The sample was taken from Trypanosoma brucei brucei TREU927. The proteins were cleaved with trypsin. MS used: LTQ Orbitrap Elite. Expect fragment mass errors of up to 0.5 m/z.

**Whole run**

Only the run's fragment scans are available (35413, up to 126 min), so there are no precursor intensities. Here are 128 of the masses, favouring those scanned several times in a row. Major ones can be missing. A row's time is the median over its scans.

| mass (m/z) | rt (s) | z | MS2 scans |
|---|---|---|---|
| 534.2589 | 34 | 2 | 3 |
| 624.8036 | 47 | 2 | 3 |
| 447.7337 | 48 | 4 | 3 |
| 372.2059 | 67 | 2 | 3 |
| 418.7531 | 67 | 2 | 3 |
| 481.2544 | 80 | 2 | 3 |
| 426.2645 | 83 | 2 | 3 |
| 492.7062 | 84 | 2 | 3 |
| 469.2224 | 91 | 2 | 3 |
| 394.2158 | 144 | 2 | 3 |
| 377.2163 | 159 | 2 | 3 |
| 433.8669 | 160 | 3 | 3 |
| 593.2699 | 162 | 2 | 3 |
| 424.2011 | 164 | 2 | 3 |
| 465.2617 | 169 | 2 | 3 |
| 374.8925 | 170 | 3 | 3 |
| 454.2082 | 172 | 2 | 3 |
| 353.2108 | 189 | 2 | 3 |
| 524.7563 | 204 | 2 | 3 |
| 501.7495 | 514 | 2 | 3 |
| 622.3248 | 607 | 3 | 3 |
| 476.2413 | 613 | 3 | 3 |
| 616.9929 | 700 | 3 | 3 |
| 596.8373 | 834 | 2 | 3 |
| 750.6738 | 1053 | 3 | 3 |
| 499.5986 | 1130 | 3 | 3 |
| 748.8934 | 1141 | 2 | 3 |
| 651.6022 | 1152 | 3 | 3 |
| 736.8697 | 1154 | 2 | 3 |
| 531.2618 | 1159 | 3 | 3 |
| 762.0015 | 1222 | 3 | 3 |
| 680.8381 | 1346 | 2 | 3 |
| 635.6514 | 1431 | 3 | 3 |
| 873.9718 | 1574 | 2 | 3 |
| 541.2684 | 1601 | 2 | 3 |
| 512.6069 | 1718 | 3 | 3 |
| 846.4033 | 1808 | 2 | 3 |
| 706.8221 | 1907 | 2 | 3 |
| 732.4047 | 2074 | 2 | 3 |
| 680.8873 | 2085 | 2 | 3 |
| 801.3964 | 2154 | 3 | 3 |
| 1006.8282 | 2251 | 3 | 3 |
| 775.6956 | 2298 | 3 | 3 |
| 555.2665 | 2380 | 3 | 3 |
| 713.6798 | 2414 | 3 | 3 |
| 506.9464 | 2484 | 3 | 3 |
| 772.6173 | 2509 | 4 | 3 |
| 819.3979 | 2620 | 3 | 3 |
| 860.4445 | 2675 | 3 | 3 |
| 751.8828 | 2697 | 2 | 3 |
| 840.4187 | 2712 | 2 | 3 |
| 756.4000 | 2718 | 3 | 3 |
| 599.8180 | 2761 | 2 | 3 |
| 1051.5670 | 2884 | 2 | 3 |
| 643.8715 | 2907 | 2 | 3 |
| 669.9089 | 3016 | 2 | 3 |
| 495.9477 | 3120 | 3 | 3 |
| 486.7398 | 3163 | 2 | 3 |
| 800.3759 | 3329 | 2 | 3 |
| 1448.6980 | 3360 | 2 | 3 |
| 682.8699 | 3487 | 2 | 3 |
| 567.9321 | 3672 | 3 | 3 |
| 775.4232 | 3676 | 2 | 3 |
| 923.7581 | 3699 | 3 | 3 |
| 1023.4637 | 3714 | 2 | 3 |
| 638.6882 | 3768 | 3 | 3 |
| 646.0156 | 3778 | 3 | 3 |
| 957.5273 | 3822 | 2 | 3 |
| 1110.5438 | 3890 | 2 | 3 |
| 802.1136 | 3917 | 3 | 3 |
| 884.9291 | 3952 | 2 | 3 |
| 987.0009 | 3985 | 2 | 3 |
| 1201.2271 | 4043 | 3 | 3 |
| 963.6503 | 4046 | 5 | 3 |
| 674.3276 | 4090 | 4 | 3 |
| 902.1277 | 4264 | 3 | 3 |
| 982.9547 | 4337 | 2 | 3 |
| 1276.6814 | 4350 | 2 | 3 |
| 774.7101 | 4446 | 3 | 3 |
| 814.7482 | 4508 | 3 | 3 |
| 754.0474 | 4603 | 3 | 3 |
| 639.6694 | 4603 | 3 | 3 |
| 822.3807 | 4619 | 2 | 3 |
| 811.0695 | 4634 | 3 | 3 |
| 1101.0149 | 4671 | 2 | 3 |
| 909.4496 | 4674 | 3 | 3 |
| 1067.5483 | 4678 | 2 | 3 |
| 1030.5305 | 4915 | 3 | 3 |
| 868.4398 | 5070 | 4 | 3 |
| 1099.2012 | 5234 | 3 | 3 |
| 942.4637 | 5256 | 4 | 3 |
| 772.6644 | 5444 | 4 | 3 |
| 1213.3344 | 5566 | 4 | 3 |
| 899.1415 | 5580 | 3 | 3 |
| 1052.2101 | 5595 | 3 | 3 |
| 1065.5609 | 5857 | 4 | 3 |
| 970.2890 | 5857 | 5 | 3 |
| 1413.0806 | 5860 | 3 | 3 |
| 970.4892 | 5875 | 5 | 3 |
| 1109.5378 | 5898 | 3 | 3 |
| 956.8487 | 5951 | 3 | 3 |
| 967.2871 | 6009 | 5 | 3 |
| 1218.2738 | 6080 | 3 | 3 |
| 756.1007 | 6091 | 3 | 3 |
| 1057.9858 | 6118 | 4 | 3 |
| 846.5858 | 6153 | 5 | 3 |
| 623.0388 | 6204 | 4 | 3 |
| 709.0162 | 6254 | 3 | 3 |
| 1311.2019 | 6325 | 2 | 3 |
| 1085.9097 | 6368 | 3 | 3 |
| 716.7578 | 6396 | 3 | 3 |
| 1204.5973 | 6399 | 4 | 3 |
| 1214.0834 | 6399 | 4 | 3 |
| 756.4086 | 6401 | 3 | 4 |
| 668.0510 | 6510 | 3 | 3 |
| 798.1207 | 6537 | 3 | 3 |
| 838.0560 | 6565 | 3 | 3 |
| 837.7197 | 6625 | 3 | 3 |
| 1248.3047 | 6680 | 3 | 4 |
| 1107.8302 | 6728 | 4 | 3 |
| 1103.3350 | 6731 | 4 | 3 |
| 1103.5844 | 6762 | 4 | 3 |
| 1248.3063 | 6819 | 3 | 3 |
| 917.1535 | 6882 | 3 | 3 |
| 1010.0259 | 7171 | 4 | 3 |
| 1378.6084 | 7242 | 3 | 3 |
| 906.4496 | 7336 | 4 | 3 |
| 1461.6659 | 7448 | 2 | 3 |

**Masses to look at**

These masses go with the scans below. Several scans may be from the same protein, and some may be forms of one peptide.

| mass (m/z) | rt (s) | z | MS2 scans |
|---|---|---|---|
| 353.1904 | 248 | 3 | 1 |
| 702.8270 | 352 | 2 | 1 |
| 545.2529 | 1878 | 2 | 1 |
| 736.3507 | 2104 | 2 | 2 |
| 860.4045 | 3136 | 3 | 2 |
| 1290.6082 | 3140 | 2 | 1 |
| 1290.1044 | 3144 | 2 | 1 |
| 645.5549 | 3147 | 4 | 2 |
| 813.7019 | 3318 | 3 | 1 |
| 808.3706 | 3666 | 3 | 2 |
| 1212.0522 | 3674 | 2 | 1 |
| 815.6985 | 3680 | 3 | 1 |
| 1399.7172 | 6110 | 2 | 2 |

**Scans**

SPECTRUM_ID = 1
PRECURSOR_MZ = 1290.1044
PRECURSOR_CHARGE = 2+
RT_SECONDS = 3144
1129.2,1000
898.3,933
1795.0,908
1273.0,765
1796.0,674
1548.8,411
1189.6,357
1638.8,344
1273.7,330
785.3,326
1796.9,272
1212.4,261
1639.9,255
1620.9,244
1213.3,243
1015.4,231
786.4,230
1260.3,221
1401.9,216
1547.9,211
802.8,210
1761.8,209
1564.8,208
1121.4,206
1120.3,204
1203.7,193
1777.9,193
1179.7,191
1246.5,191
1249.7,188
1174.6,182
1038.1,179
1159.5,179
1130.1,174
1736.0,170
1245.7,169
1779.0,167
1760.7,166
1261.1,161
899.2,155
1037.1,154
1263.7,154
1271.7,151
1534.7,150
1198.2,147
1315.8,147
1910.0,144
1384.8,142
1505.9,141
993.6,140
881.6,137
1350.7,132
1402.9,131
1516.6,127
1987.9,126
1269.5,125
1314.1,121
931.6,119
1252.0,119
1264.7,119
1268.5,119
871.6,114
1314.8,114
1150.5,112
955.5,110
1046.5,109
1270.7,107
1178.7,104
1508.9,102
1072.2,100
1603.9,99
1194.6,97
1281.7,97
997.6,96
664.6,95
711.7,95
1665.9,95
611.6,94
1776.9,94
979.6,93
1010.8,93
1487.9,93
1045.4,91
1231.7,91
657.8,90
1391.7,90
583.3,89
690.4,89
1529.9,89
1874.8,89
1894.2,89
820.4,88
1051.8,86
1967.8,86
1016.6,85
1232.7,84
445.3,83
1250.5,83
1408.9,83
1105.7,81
Call: GQHPSYDMVYAGPMPEIFPMRR (very strong, 99%)
Source protein: Uncharacterized protein (Tb11.02.3180, Q385L8)
Fragment annotation: y10 at 1273.7, y13 at 1564.8, y15 at 1795.0, y15^2+ at 898.3, y16 at 1910.0, y16^2+ at 955.5, y17^2+ at 1037.1, y19^2+ at 1129.2, b7 at 785.3, b9 at 1015.4, b10 at 1178.7, b14 at 1534.7, b16 at 1760.7, y7-NH3 at 931.6, y15-H2O at 1776.9, b9-H2O at 997.6, a10 at 1150.5, b9 isotope at 1016.6, b16 isotope at 1761.8, y15 isotope at 1796.0

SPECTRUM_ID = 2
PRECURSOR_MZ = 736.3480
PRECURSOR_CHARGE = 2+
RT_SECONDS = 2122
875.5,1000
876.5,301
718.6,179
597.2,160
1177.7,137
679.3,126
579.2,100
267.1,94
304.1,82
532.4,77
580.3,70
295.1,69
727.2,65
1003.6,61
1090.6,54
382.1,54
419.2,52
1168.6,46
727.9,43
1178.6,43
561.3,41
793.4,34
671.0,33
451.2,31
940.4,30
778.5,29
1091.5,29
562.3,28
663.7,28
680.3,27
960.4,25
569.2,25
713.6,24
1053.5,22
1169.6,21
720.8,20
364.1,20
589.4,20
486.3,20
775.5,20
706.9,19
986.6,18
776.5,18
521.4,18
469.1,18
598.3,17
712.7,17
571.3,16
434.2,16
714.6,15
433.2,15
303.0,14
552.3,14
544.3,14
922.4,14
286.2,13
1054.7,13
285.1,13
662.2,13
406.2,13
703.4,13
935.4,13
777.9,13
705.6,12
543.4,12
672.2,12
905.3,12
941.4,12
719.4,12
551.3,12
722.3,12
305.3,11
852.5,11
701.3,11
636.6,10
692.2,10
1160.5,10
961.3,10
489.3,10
Call: MYSSQPVFLDER (very strong, 99%)
Source protein: Iron-sulfur cluster assembly protein (Tb10.389.1785, Q389E2)
Fragment annotation: y2 at 304.1, y3 at 419.2, y4 at 532.4, y5 at 679.3, y6 at 778.5, y7 at 875.5, y8 at 1003.6, y9 at 1090.6, y10 at 1177.7, y10^2+ at 589.4, y11^2+ at 671.0, b2 at 295.1, b3 at 382.1, b5 at 597.2, b7 at 793.4, b8 at 940.4, b9 at 1053.5, b10 at 1168.6, b3-H2O at 364.1, b4-H2O at 451.2, b5-H2O at 579.2, a2 at 267.1, a5 at 569.2, b5 isotope at 598.3, y5 isotope at 680.3, y7 isotope at 876.5, b8 isotope at 941.4, b9 isotope at 1054.7, y9 isotope at 1091.5, b10 isotope at 1169.6, y10 isotope at 1178.6

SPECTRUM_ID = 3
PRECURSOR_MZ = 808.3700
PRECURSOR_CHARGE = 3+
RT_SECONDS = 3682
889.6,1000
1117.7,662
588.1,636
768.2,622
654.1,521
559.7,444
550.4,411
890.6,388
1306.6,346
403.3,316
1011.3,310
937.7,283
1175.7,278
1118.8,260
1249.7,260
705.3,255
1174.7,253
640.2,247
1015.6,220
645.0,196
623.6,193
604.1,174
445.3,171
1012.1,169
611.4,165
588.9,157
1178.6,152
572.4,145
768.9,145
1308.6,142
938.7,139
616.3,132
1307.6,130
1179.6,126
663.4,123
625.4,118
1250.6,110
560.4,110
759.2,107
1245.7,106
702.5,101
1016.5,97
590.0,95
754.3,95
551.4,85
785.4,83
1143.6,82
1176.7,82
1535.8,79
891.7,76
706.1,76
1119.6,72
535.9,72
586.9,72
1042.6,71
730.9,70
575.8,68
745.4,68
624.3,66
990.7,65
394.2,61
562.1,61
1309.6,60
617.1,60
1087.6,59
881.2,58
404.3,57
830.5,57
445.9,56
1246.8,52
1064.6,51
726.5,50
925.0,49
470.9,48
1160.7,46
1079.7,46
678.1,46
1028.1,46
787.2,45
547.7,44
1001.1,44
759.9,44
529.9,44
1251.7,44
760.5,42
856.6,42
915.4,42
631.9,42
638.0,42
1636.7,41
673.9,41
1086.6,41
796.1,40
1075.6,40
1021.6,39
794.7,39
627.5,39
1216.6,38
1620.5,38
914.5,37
Compared with scan 1, the neutral mass is about 156.11 Da lighter. Recurring here: that scan's b7, b9 and b10. Shifted by that mass: scan 1's y10 to 1117.7 (y9 here).
Call: GQHPSYDMVYAGPMPEIFPMR (very strong, 99%)
Source protein: Uncharacterized protein (Tb11.02.3180, Q385L8)
Fragment annotation: y3 at 403.3, y4 at 550.4, y5 at 663.4, y7 at 889.6, y7^2+ at 445.3, y9 at 1117.7, y9^2+ at 559.7, y10 at 1174.7, y10^2+ at 588.1, y11 at 1245.7, y11^2+ at 623.6, y12^2+ at 705.3, b7 at 785.4, b9 at 1015.6, b10 at 1178.6, b11 at 1249.7, b11^2+ at 625.4, b12 at 1306.6, b12^2+ at 654.1, b13^2+ at 702.5, b14^2+ at 768.2, b16^2+ at 881.2, b17^2+ at 937.7, b18^2+ at 1011.3, b11-H2O^2+ at 616.3, b12-H2O^2+ at 645.0, y3 isotope at 404.3, y4 isotope at 551.4, y7 isotope at 890.6, b9 isotope at 1016.5, y9 isotope at 1118.8, b10 isotope at 1179.6, y11 isotope at 1246.8, b11 isotope at 1250.6, b12 isotope at 1307.6

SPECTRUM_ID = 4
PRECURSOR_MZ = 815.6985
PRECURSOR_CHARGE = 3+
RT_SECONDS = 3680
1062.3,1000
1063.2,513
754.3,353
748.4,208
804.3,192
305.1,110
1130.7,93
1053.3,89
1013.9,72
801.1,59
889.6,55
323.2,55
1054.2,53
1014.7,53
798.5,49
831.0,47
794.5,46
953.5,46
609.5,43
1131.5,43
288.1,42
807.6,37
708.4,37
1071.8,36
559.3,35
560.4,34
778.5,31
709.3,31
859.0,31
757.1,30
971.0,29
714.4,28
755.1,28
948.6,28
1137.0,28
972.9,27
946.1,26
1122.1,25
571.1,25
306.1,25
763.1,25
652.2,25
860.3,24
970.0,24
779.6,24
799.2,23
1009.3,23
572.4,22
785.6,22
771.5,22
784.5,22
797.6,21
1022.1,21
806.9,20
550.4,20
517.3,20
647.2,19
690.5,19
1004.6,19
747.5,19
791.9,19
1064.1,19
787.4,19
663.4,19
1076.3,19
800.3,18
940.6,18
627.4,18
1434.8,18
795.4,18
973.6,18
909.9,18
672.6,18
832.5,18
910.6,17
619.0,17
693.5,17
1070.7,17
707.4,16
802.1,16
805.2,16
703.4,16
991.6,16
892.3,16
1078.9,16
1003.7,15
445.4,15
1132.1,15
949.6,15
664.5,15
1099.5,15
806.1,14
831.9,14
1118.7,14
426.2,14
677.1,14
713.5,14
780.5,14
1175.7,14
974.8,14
Compared with scan 3, the neutral mass is about 21.99 Da heavier. Shared peaks include scan 3's y4 and y7. Shifted by that mass, divided by the ion's charge: that scan's b7 to 807.6, b17^2+ to 948.6, b18^2+ to 1022.1.
Call: GQHPSYDMVYAGPMPEIFPMR plus a sodium ion in place of a proton (+21.982 Da), site not determined (strong, 90%)
Source protein: Uncharacterized protein (Tb11.02.3180, Q385L8)
Fragment annotation: y4 at 550.4, y7 at 889.6, y16^2+ at 970.0, y18^2+ at 1062.3, y19^2+ at 1130.7, b3 at 323.2, b7 at 807.6, b17^2+ at 948.6, b18^2+ at 1022.1, y18-H2O^2+ at 1053.3, y19-H2O^3+ at 748.4, b3-H2O at 305.1, y13^2+ or y19^3+ at 754.3

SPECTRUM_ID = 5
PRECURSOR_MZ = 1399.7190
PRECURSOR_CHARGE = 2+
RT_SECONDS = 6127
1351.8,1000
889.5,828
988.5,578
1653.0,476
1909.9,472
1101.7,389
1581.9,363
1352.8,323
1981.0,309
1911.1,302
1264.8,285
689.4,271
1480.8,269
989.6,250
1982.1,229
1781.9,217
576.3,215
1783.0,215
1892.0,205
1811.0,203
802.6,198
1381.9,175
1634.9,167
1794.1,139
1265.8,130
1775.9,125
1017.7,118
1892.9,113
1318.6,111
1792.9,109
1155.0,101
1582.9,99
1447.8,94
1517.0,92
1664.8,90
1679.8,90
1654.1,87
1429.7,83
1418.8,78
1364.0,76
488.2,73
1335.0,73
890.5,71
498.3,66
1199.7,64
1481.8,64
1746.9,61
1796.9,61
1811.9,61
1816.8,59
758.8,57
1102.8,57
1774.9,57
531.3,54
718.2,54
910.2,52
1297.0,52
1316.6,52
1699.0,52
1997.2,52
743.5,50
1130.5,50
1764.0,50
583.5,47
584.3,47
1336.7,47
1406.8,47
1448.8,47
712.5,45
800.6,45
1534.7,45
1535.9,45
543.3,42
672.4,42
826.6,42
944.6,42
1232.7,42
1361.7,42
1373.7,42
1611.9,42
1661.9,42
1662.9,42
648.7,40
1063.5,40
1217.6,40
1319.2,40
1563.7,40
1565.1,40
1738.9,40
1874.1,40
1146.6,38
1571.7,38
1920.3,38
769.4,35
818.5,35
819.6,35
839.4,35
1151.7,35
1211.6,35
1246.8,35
Call: unassigned

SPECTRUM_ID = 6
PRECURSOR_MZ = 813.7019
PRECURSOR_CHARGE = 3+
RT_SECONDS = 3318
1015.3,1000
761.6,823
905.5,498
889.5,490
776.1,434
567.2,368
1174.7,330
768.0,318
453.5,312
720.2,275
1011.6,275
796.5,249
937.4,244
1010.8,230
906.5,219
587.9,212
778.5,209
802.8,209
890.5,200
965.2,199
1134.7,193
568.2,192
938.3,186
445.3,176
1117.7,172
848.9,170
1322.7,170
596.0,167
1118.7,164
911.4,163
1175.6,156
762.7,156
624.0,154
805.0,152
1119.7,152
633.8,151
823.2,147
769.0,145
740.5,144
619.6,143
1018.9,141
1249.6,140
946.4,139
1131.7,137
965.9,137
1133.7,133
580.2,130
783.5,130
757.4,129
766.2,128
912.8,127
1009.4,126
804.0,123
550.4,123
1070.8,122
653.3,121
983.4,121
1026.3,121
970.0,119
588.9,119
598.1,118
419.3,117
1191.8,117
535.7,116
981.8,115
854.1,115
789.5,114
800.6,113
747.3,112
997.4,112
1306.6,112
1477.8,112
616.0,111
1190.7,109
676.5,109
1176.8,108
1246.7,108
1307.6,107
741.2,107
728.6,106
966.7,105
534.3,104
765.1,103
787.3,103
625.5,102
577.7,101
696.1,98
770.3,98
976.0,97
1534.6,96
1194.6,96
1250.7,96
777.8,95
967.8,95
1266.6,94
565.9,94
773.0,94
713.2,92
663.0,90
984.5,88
Against scan 3, the neutral mass is about 16.00 Da heavier. Shared peaks include scan 3's b9, b11, b11^2+, b12, y4 and y7. Shifted by that mass, divided by the ion's charge: that scan's b14^2+ to 776.1, b18^2+ to 1018.9, y9 to 1133.7, y9^2+ to 567.2, y10 to 1190.7.
Call: GQHPSYDMVYAGPM(+15.99)PEIFPMR (moderate, 80%); or GQHPSYDMVYAGPMPEIFPM(+15.99)R (very weak, 15%)
The site of the modification is ambiguous.
Source protein: Uncharacterized protein (Tb11.02.3180, Q385L8)
Fragment annotation (first sequence): y4 at 550.4, y7 at 889.5, y9 at 1133.7, y9^2+ at 567.2, y10 at 1190.7, y10^2+ at 596.0, y20^2+ at 1191.8, b9 at 1015.3, b11 at 1249.6, b11^2+ at 625.5, b12 at 1306.6, b14^2+ at 776.1, b18^2+ at 1018.9, b9-H2O at 997.4, y7 isotope at 890.5, b11 isotope at 1250.7, b12 isotope at 1307.6

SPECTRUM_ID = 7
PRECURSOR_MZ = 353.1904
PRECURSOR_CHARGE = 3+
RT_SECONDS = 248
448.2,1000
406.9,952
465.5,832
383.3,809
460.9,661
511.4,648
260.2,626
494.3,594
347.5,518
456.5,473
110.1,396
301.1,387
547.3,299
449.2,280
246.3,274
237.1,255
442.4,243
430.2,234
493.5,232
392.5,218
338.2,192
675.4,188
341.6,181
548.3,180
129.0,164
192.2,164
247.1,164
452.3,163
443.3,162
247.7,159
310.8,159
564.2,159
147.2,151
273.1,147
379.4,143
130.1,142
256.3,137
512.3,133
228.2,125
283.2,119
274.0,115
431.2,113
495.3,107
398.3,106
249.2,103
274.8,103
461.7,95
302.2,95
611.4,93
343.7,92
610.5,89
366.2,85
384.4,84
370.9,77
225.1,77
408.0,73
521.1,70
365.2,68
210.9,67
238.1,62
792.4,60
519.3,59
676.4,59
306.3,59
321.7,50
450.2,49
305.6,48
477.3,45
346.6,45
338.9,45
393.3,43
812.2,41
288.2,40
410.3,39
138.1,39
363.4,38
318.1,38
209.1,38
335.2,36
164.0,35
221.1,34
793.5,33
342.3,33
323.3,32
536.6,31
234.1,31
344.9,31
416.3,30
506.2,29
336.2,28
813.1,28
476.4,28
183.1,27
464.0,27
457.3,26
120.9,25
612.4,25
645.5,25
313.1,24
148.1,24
Call: HYFVQHVK (very strong, 99%)
Source protein: Iron-sulfur cluster assembly protein (Tb10.389.1785, Q389E2)
Fragment annotation: y1 at 147.2, y2 at 246.3, y3 at 383.3, y3^2+ at 192.2, y4 at 511.4, y4^2+ at 256.3, y5 at 610.5, y6^2+ at 379.4, y7^2+ at 460.9, b2 at 301.1, b3 at 448.2, b4 at 547.3, b5 at 675.4, b5^2+ at 338.2, b6^2+ at 406.9, b7^2+ at 456.5, y1-H2O at 129.0, y2-H2O at 228.2, y3-NH3 at 366.2, b2-H2O at 283.2, b3-H2O at 430.2, a2 at 273.1, p-H2O^3+ at 347.5, Imm-H at 110.1, y3 isotope at 384.4, b3 isotope at 449.2, y4 isotope at 512.3, b5 isotope at 676.4

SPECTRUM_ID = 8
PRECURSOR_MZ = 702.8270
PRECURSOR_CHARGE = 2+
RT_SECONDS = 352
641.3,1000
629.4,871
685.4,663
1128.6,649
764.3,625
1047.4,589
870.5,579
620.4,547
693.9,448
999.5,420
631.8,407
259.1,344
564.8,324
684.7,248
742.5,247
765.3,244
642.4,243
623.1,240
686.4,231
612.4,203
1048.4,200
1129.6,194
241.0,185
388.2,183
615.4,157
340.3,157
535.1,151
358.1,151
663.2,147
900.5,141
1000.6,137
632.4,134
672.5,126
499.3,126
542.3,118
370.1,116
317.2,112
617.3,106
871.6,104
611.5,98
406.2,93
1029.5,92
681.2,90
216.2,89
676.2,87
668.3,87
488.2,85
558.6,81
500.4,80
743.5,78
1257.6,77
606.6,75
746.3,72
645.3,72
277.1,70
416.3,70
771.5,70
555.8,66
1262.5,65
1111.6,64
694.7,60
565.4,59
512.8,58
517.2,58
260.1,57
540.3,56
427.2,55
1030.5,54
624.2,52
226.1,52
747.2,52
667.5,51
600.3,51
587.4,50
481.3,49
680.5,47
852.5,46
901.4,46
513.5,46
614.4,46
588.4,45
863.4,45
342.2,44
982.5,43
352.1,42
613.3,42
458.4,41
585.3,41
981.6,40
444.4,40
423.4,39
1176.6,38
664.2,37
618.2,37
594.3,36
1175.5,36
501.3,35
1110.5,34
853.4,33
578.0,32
Call: AASKPSVTQEEEE (very strong, 99%)
Source protein: Iron-sulfur cluster assembly protein (Tb10.389.1785, Q389E2)
Fragment annotation: y2 at 277.1, y3 at 406.2, y4 at 535.1, y5 at 663.2, y6 at 764.3, y7 at 863.4, y9 at 1047.4, y10 at 1175.5, y11 at 1262.5, y11^2+ at 631.8, b4 at 358.1, b6 at 542.3, b7 at 641.3, b8 at 742.5, b9 at 870.5, b10 at 999.5, b11 at 1128.6, b11^2+ at 564.8, b12 at 1257.6, b12^2+ at 629.4, y3-H2O at 388.2, y4-H2O at 517.2, y5-H2O at 645.3, y6-H2O at 746.3, y9-H2O at 1029.5, b4-H2O at 340.3, b9-H2O at 852.5, b10-NH3 at 982.5, b11-H2O at 1110.5, b11-NH3 at 1111.6, a5 at 427.2, p-H2O^2+ at 693.9, b7 isotope at 642.4, y5 isotope at 664.2, b8 isotope at 743.5, y6 isotope at 765.3, b9 isotope at 871.6, b10 isotope at 1000.6, y9-H2O isotope at 1030.5, y9 isotope at 1048.4, b11 isotope at 1129.6

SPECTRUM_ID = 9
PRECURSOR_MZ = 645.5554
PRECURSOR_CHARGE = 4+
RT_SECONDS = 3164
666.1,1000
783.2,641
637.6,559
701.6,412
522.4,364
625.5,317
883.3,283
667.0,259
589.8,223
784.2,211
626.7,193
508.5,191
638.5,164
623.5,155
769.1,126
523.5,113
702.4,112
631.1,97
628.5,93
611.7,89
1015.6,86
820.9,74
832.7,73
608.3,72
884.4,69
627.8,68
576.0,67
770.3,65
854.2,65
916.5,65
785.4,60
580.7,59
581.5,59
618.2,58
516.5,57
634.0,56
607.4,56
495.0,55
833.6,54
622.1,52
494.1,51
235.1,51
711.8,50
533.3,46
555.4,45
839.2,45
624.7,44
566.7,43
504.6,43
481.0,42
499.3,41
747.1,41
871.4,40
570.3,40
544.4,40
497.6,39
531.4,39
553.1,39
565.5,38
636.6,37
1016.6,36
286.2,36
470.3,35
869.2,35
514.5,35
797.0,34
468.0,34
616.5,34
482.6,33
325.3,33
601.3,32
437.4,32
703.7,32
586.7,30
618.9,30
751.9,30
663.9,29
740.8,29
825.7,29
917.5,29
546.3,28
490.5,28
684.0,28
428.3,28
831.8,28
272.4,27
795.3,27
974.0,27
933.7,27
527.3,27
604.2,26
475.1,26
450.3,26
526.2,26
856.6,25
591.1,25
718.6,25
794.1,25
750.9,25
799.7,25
Relative to scan 3, this peptide measures about 156.10 Da heavier. Shared peaks include that scan's b9 and b11^2+. Moved by the same mass, divided by the ion's charge: that scan's y10^2+ to 666.1 (y11^2+ here), y11^2+ to 701.6 (y12^2+ here), y12^2+ to 783.2 (y13^2+ here).
Call: GQHPSYDMVYAGPMPEIFPMRR (strong, 90%)
Source protein: Uncharacterized protein (Tb11.02.3180, Q385L8)
Fragment annotation: y11^2+ at 666.1, y12^2+ at 701.6, y13^2+ at 783.2, y13^3+ at 522.4, b8 at 916.5, b9 at 1015.6, b9^2+ at 508.5, b10^2+ at 589.8, b11^2+ at 625.5, y16^3+ or y10^2+ at 637.6, b8 isotope at 917.5, b9 isotope at 1016.6

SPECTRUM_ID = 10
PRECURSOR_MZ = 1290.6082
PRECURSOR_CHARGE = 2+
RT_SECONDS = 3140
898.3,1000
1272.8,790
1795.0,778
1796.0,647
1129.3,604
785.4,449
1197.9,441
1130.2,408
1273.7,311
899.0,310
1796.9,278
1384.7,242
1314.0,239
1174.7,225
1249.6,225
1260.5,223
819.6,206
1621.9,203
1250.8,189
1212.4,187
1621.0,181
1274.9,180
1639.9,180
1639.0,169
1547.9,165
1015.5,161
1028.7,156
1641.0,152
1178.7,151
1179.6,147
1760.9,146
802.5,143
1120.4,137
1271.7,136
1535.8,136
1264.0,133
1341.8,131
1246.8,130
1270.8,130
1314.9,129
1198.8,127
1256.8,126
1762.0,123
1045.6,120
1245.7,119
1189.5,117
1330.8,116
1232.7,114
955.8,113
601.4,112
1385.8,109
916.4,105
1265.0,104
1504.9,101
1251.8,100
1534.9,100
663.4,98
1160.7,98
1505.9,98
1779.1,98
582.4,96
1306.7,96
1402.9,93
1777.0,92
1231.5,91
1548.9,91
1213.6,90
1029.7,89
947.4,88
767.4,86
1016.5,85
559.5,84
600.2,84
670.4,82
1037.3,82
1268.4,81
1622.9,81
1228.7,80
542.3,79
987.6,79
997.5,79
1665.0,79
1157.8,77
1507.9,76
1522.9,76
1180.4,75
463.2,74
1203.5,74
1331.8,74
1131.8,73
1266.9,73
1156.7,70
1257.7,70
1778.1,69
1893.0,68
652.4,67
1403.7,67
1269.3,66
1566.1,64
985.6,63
Call: GQHPSYDMVYAGPMPEIFPMRR via the M+1 peak (very strong, 99%)
Source protein: Uncharacterized protein (Tb11.02.3180, Q385L8)
Fragment annotation: y4 at 559.5, y6 at 819.6, y8 at 1045.6, y10 at 1273.7, y11 at 1330.8, y15 at 1795.0, y16^2+ at 955.8, y17^2+ at 1037.3, y19^2+ at 1129.3, y20^2+ at 1197.9, b6 at 670.4, b7 at 785.4, b8 at 916.4, b9 at 1015.5, b11 at 1249.6, b12 at 1306.7, b13 at 1403.7, b16 at 1760.9, y4-NH3 at 542.3, y6-NH3 at 802.5, y12-NH3 at 1384.7, y16-NH3 at 1893.0, b6-H2O at 652.4, b7-H2O at 767.4, b9-H2O at 997.5, b11-H2O at 1231.5, a9 at 987.6, y15^2+ or b8-H2O at 898.3, b9 isotope at 1016.5, b11 isotope at 1250.8, y11 isotope at 1331.8, y12-NH3 isotope at 1385.8, b16 isotope at 1762.0, y15 isotope at 1796.0

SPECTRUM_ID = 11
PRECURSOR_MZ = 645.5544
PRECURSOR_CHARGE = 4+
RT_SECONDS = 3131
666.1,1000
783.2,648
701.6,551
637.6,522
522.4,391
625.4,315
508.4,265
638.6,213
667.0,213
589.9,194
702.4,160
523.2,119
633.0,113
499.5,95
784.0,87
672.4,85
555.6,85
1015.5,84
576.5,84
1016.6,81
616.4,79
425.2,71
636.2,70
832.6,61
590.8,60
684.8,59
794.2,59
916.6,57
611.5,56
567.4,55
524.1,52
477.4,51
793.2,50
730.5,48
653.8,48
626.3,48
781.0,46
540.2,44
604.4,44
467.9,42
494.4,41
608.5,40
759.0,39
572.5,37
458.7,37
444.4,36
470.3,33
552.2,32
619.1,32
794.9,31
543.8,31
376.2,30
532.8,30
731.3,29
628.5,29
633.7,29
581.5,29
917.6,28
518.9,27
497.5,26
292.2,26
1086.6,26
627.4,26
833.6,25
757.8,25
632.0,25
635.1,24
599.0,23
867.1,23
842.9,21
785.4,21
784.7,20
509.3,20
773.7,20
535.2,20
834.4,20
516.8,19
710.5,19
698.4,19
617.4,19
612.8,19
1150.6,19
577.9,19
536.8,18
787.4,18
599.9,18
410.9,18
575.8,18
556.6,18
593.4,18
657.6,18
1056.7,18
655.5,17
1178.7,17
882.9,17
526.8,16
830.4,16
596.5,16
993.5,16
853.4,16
Same precursor as scan 9. Shared peaks include that scan's b9, b9^2+, b10^2+, b11^2+, y11^2+, y12^2+, y13^2+ and y13^3+.
Call: GQHPSYDMVYAGPMPEIFPMRR (strong, 90%)
Source protein: Uncharacterized protein (Tb11.02.3180, Q385L8)
Fragment annotation: y11^2+ at 666.1, y12^2+ at 701.6, y13^2+ at 783.2, y13^3+ at 522.4, y14^2+ at 832.6, y14^3+ at 555.6, b7 at 785.4, b9 at 1015.5, b9^2+ at 508.4, b10^2+ at 589.9, b11^2+ at 625.4, b12^2+ at 653.8, y16^3+ or y10^2+ at 637.6

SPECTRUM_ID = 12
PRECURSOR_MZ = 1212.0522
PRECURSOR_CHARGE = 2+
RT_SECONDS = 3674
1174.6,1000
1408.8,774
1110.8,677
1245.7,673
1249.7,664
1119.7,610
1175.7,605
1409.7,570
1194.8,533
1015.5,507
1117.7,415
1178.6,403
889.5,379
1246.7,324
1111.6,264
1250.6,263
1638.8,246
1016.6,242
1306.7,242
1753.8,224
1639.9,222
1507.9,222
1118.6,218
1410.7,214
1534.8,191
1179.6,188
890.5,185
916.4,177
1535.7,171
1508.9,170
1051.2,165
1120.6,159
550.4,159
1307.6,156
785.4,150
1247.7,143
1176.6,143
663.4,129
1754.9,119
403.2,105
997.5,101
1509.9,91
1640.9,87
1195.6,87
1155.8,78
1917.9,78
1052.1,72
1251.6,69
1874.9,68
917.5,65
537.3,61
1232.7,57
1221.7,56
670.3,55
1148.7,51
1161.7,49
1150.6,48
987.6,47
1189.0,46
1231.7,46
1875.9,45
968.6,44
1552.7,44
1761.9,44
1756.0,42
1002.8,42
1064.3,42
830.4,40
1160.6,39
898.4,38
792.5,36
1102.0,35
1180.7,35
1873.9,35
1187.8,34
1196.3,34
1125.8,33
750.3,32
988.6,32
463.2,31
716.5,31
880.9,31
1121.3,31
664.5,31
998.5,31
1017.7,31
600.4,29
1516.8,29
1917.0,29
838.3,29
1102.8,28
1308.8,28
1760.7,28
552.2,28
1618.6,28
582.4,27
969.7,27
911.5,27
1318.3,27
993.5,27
The same neutral mass as scan 3, at another charge and at about the same time. Recurring here: scan 3's b11, b12, y4, y5, y7, y9, y10 and y11.
Call: GQHPSYDMVYAGPMPEIFPMR (very strong, 99%)
Source protein: Uncharacterized protein (Tb11.02.3180, Q385L8)
Fragment annotation: y4 at 550.4, y5 at 663.4, y6 at 792.5, y7 at 889.5, y9 at 1117.7, y10 at 1174.6, y11 at 1245.7, y12 at 1408.8, y13 at 1507.9, y14 at 1638.8, y15 at 1753.8, y16 at 1917.0, y18^2+ at 1051.2, y19^2+ at 1119.7, b6 at 670.3, b7 at 785.4, b8 at 916.4, b9 at 1015.5, b10 at 1178.6, b11 at 1249.7, b12 at 1306.7, b14 at 1534.8, b16 at 1760.7, b17 at 1873.9, y19-H2O^2+ at 1110.8, b8-H2O at 898.4, b9-H2O at 997.5, b10-H2O at 1160.6, b10-NH3 at 1161.7, b11-H2O at 1231.7, b11-NH3 at 1232.7, b14-H2O at 1516.8, a9 at 987.6, a10 at 1150.6, a11 at 1221.7, b4-NH3 or y3 at 403.2, y5 isotope at 664.5, y7 isotope at 890.5, b8 isotope at 917.5, b9 isotope at 1016.6, y9 isotope at 1118.6, y10 isotope at 1175.7, b10 isotope at 1179.6, y11 isotope at 1246.7, b11 isotope at 1250.6, b12 isotope at 1307.6, y12 isotope at 1409.7, y13 isotope at 1508.9, b14 isotope at 1535.7, y14 isotope at 1639.9, y15 isotope at 1754.9

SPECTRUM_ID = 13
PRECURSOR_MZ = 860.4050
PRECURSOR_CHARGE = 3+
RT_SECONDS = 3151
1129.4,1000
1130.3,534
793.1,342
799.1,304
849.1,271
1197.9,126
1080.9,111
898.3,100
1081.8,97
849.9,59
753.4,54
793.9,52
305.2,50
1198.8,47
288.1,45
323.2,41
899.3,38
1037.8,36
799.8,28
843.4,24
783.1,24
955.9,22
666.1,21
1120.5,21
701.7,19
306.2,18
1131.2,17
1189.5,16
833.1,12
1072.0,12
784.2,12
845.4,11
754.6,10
Against scan 4, the neutral mass is about 134.12 Da heavier. The peaks in common include scan 4's b3. Moved by the same mass, divided by the ion's charge: scan 4's y18^2+ to 1129.4 (y19^2+ here), y19^2+ to 1197.9 (y20^2+ here).
Call: GQHPSYDMVYAGPMPEIFPMRR (strong, 90%)
Source protein: Uncharacterized protein (Tb11.02.3180, Q385L8)
Fragment annotation: y11^2+ at 666.1, y13^2+ at 783.1, y16^2+ at 955.9, y18^2+ at 1080.9, y19^2+ at 1129.4, y19^3+ at 753.4, y20^2+ at 1197.9, y20^3+ at 799.1, b3 at 323.2, b3-H2O at 305.2, b8-H2O or y15^2+ at 898.3

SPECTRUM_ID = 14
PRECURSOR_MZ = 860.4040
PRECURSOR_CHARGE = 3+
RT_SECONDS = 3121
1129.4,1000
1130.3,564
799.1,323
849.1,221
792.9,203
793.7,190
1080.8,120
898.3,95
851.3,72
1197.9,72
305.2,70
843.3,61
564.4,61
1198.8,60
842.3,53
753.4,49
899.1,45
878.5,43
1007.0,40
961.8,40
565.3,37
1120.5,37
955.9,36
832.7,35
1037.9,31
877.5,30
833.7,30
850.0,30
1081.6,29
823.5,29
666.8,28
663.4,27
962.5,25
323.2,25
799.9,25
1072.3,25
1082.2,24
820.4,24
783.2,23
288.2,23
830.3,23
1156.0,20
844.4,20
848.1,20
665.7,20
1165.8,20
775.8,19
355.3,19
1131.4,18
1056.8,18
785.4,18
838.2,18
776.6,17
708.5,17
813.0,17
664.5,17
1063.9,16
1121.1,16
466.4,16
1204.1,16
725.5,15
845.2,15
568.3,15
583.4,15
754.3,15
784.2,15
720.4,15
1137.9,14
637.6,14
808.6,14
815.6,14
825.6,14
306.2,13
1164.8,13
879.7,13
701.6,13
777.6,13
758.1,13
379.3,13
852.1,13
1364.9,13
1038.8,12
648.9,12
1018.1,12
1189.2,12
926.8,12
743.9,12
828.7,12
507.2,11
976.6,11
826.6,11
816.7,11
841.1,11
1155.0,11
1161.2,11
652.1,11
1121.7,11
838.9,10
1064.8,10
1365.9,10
Same precursor as scan 13 and at about the same time. Shared peaks include that scan's b3, y13^2+, y18^2+, y19^2+, y20^2+ and y20^3+.
Call: GQHPSYDMVYAGPMPEIFPMRR (very strong, 99%)
Source protein: Uncharacterized protein (Tb11.02.3180, Q385L8)
Fragment annotation: y13^2+ at 783.2, y14^2+ at 832.7, y18^2+ at 1080.8, y19^2+ at 1129.4, y20^2+ at 1197.9, y20^3+ at 799.1, b3 at 323.2, y20-H2O^3+ at 792.9, b3-H2O at 305.2, y15^2+ or b8-H2O at 898.3

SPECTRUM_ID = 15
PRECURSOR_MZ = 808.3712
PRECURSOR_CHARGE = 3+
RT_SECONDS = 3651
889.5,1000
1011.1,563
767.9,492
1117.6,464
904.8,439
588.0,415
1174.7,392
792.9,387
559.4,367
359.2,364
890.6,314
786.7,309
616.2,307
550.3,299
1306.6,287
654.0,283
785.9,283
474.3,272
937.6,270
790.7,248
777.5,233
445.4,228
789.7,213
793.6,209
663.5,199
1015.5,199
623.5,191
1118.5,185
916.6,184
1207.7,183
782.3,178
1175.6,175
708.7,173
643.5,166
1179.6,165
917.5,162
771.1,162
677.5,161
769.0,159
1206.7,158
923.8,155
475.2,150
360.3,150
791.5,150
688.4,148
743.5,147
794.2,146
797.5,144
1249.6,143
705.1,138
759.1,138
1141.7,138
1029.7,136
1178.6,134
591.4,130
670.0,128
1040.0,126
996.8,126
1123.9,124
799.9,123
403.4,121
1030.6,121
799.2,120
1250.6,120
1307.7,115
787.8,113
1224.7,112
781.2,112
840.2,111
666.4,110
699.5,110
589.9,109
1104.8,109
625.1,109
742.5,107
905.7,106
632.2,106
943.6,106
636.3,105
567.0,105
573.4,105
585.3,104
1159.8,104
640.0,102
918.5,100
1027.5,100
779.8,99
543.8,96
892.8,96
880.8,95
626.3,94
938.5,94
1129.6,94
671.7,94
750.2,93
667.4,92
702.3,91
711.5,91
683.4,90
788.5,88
Same neutral mass as scan 12, at another charge and at about the same time. Shared peaks include that scan's b10, b11, b12, y4, y5, y7, y9 and y10.
Call: GQHPSYDMVYAGPMPEIFPMR (very strong, 99%)
Source protein: Uncharacterized protein (Tb11.02.3180, Q385L8)
Fragment annotation: y4 at 550.3, y5 at 663.5, y7 at 889.5, y9 at 1117.6, y9^2+ at 559.4, y10 at 1174.7, y10^2+ at 588.0, y11^2+ at 623.5, y12^2+ at 705.1, b9 at 1015.5, b10 at 1178.6, b10^2+ at 589.9, b11 at 1249.6, b12 at 1306.6, b12^2+ at 654.0, b13^2+ at 702.3, b14^2+ at 767.9, b17^2+ at 937.6, b18^2+ at 1011.1, y7 isotope at 890.6, y9 isotope at 1118.5, y10 isotope at 1175.6, b11 isotope at 1250.6, b12 isotope at 1307.7

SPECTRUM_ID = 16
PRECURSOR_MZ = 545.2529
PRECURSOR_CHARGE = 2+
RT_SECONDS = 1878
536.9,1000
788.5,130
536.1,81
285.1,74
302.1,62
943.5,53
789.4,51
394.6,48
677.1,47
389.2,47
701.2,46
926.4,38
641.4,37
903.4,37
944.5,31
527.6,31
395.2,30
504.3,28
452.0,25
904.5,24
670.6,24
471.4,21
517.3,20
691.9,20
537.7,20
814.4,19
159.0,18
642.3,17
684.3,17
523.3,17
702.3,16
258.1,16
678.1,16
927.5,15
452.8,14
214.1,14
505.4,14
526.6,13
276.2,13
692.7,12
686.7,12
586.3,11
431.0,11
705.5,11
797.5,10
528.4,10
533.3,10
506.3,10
Call: WDFHDIEK (very strong, 99%)
Source protein: Uncharacterized protein (Tb11.02.3180, Q385L8)
Fragment annotation: y3 at 389.2, y4 at 504.3, y5 at 641.4, y6 at 788.5, y7 at 903.4, b2 at 302.1, b5 at 701.2, b7 at 943.5, b7-NH3 at 926.4, p-H2O^2+ at 536.1, y5 isotope at 642.3, b5 isotope at 702.3, y6 isotope at 789.4, y7 isotope at 904.5, b7-NH3 isotope at 927.5, b7 isotope at 944.5

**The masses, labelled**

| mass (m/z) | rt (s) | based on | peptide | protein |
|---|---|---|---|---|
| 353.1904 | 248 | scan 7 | HYFVQHVK | Iron-sulfur cluster assembly protein (Q389E2) |
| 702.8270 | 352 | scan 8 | AASKPSVTQEEEE | Iron-sulfur cluster assembly protein (Q389E2) |
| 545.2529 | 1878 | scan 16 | WDFHDIEK | Uncharacterized protein (Q385L8) |
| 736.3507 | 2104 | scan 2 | MYSSQPVFLDER | Iron-sulfur cluster assembly protein (Q389E2) |
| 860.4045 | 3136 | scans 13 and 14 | GQHPSYDMVYAGPMPEIFPMRR | Uncharacterized protein (Q385L8) |
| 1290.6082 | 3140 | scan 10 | GQHPSYDMVYAGPMPEIFPMRR via the M+1 peak | Uncharacterized protein (Q385L8) |
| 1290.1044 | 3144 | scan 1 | GQHPSYDMVYAGPMPEIFPMRR | Uncharacterized protein (Q385L8) |
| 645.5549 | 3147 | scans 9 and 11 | GQHPSYDMVYAGPMPEIFPMRR | Uncharacterized protein (Q385L8) |
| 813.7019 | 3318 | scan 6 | GQHPSYDMVYAGPM(+15.99)PEIFPMR (site uncertain) | Uncharacterized protein (Q385L8) |
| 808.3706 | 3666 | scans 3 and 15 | GQHPSYDMVYAGPMPEIFPMR | Uncharacterized protein (Q385L8) |
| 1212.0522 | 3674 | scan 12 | GQHPSYDMVYAGPMPEIFPMR | Uncharacterized protein (Q385L8) |
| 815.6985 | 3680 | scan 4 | GQHPSYDMVYAGPMPEIFPMR with a sodium ion in place of a proton (+21.982 Da); the site is not settled | Uncharacterized protein (Q385L8) |
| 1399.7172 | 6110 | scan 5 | unknown | - |

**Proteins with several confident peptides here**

- Scans 1, 3, 4, 6, 9, 10, 11, 12, 13, 14, 15 and 16: 3 peptides of Uncharacterized protein (Tb11.02.3180, Q385L8). These scans cover residues 766-787 and 795-802 of its 812 residues.
- Scans 2, 7 and 8: 3 peptides of Iron-sulfur cluster assembly protein (Tb10.389.1785, Q389E2). These scans cover residues 30-37 and 75-99 of its 99 residues.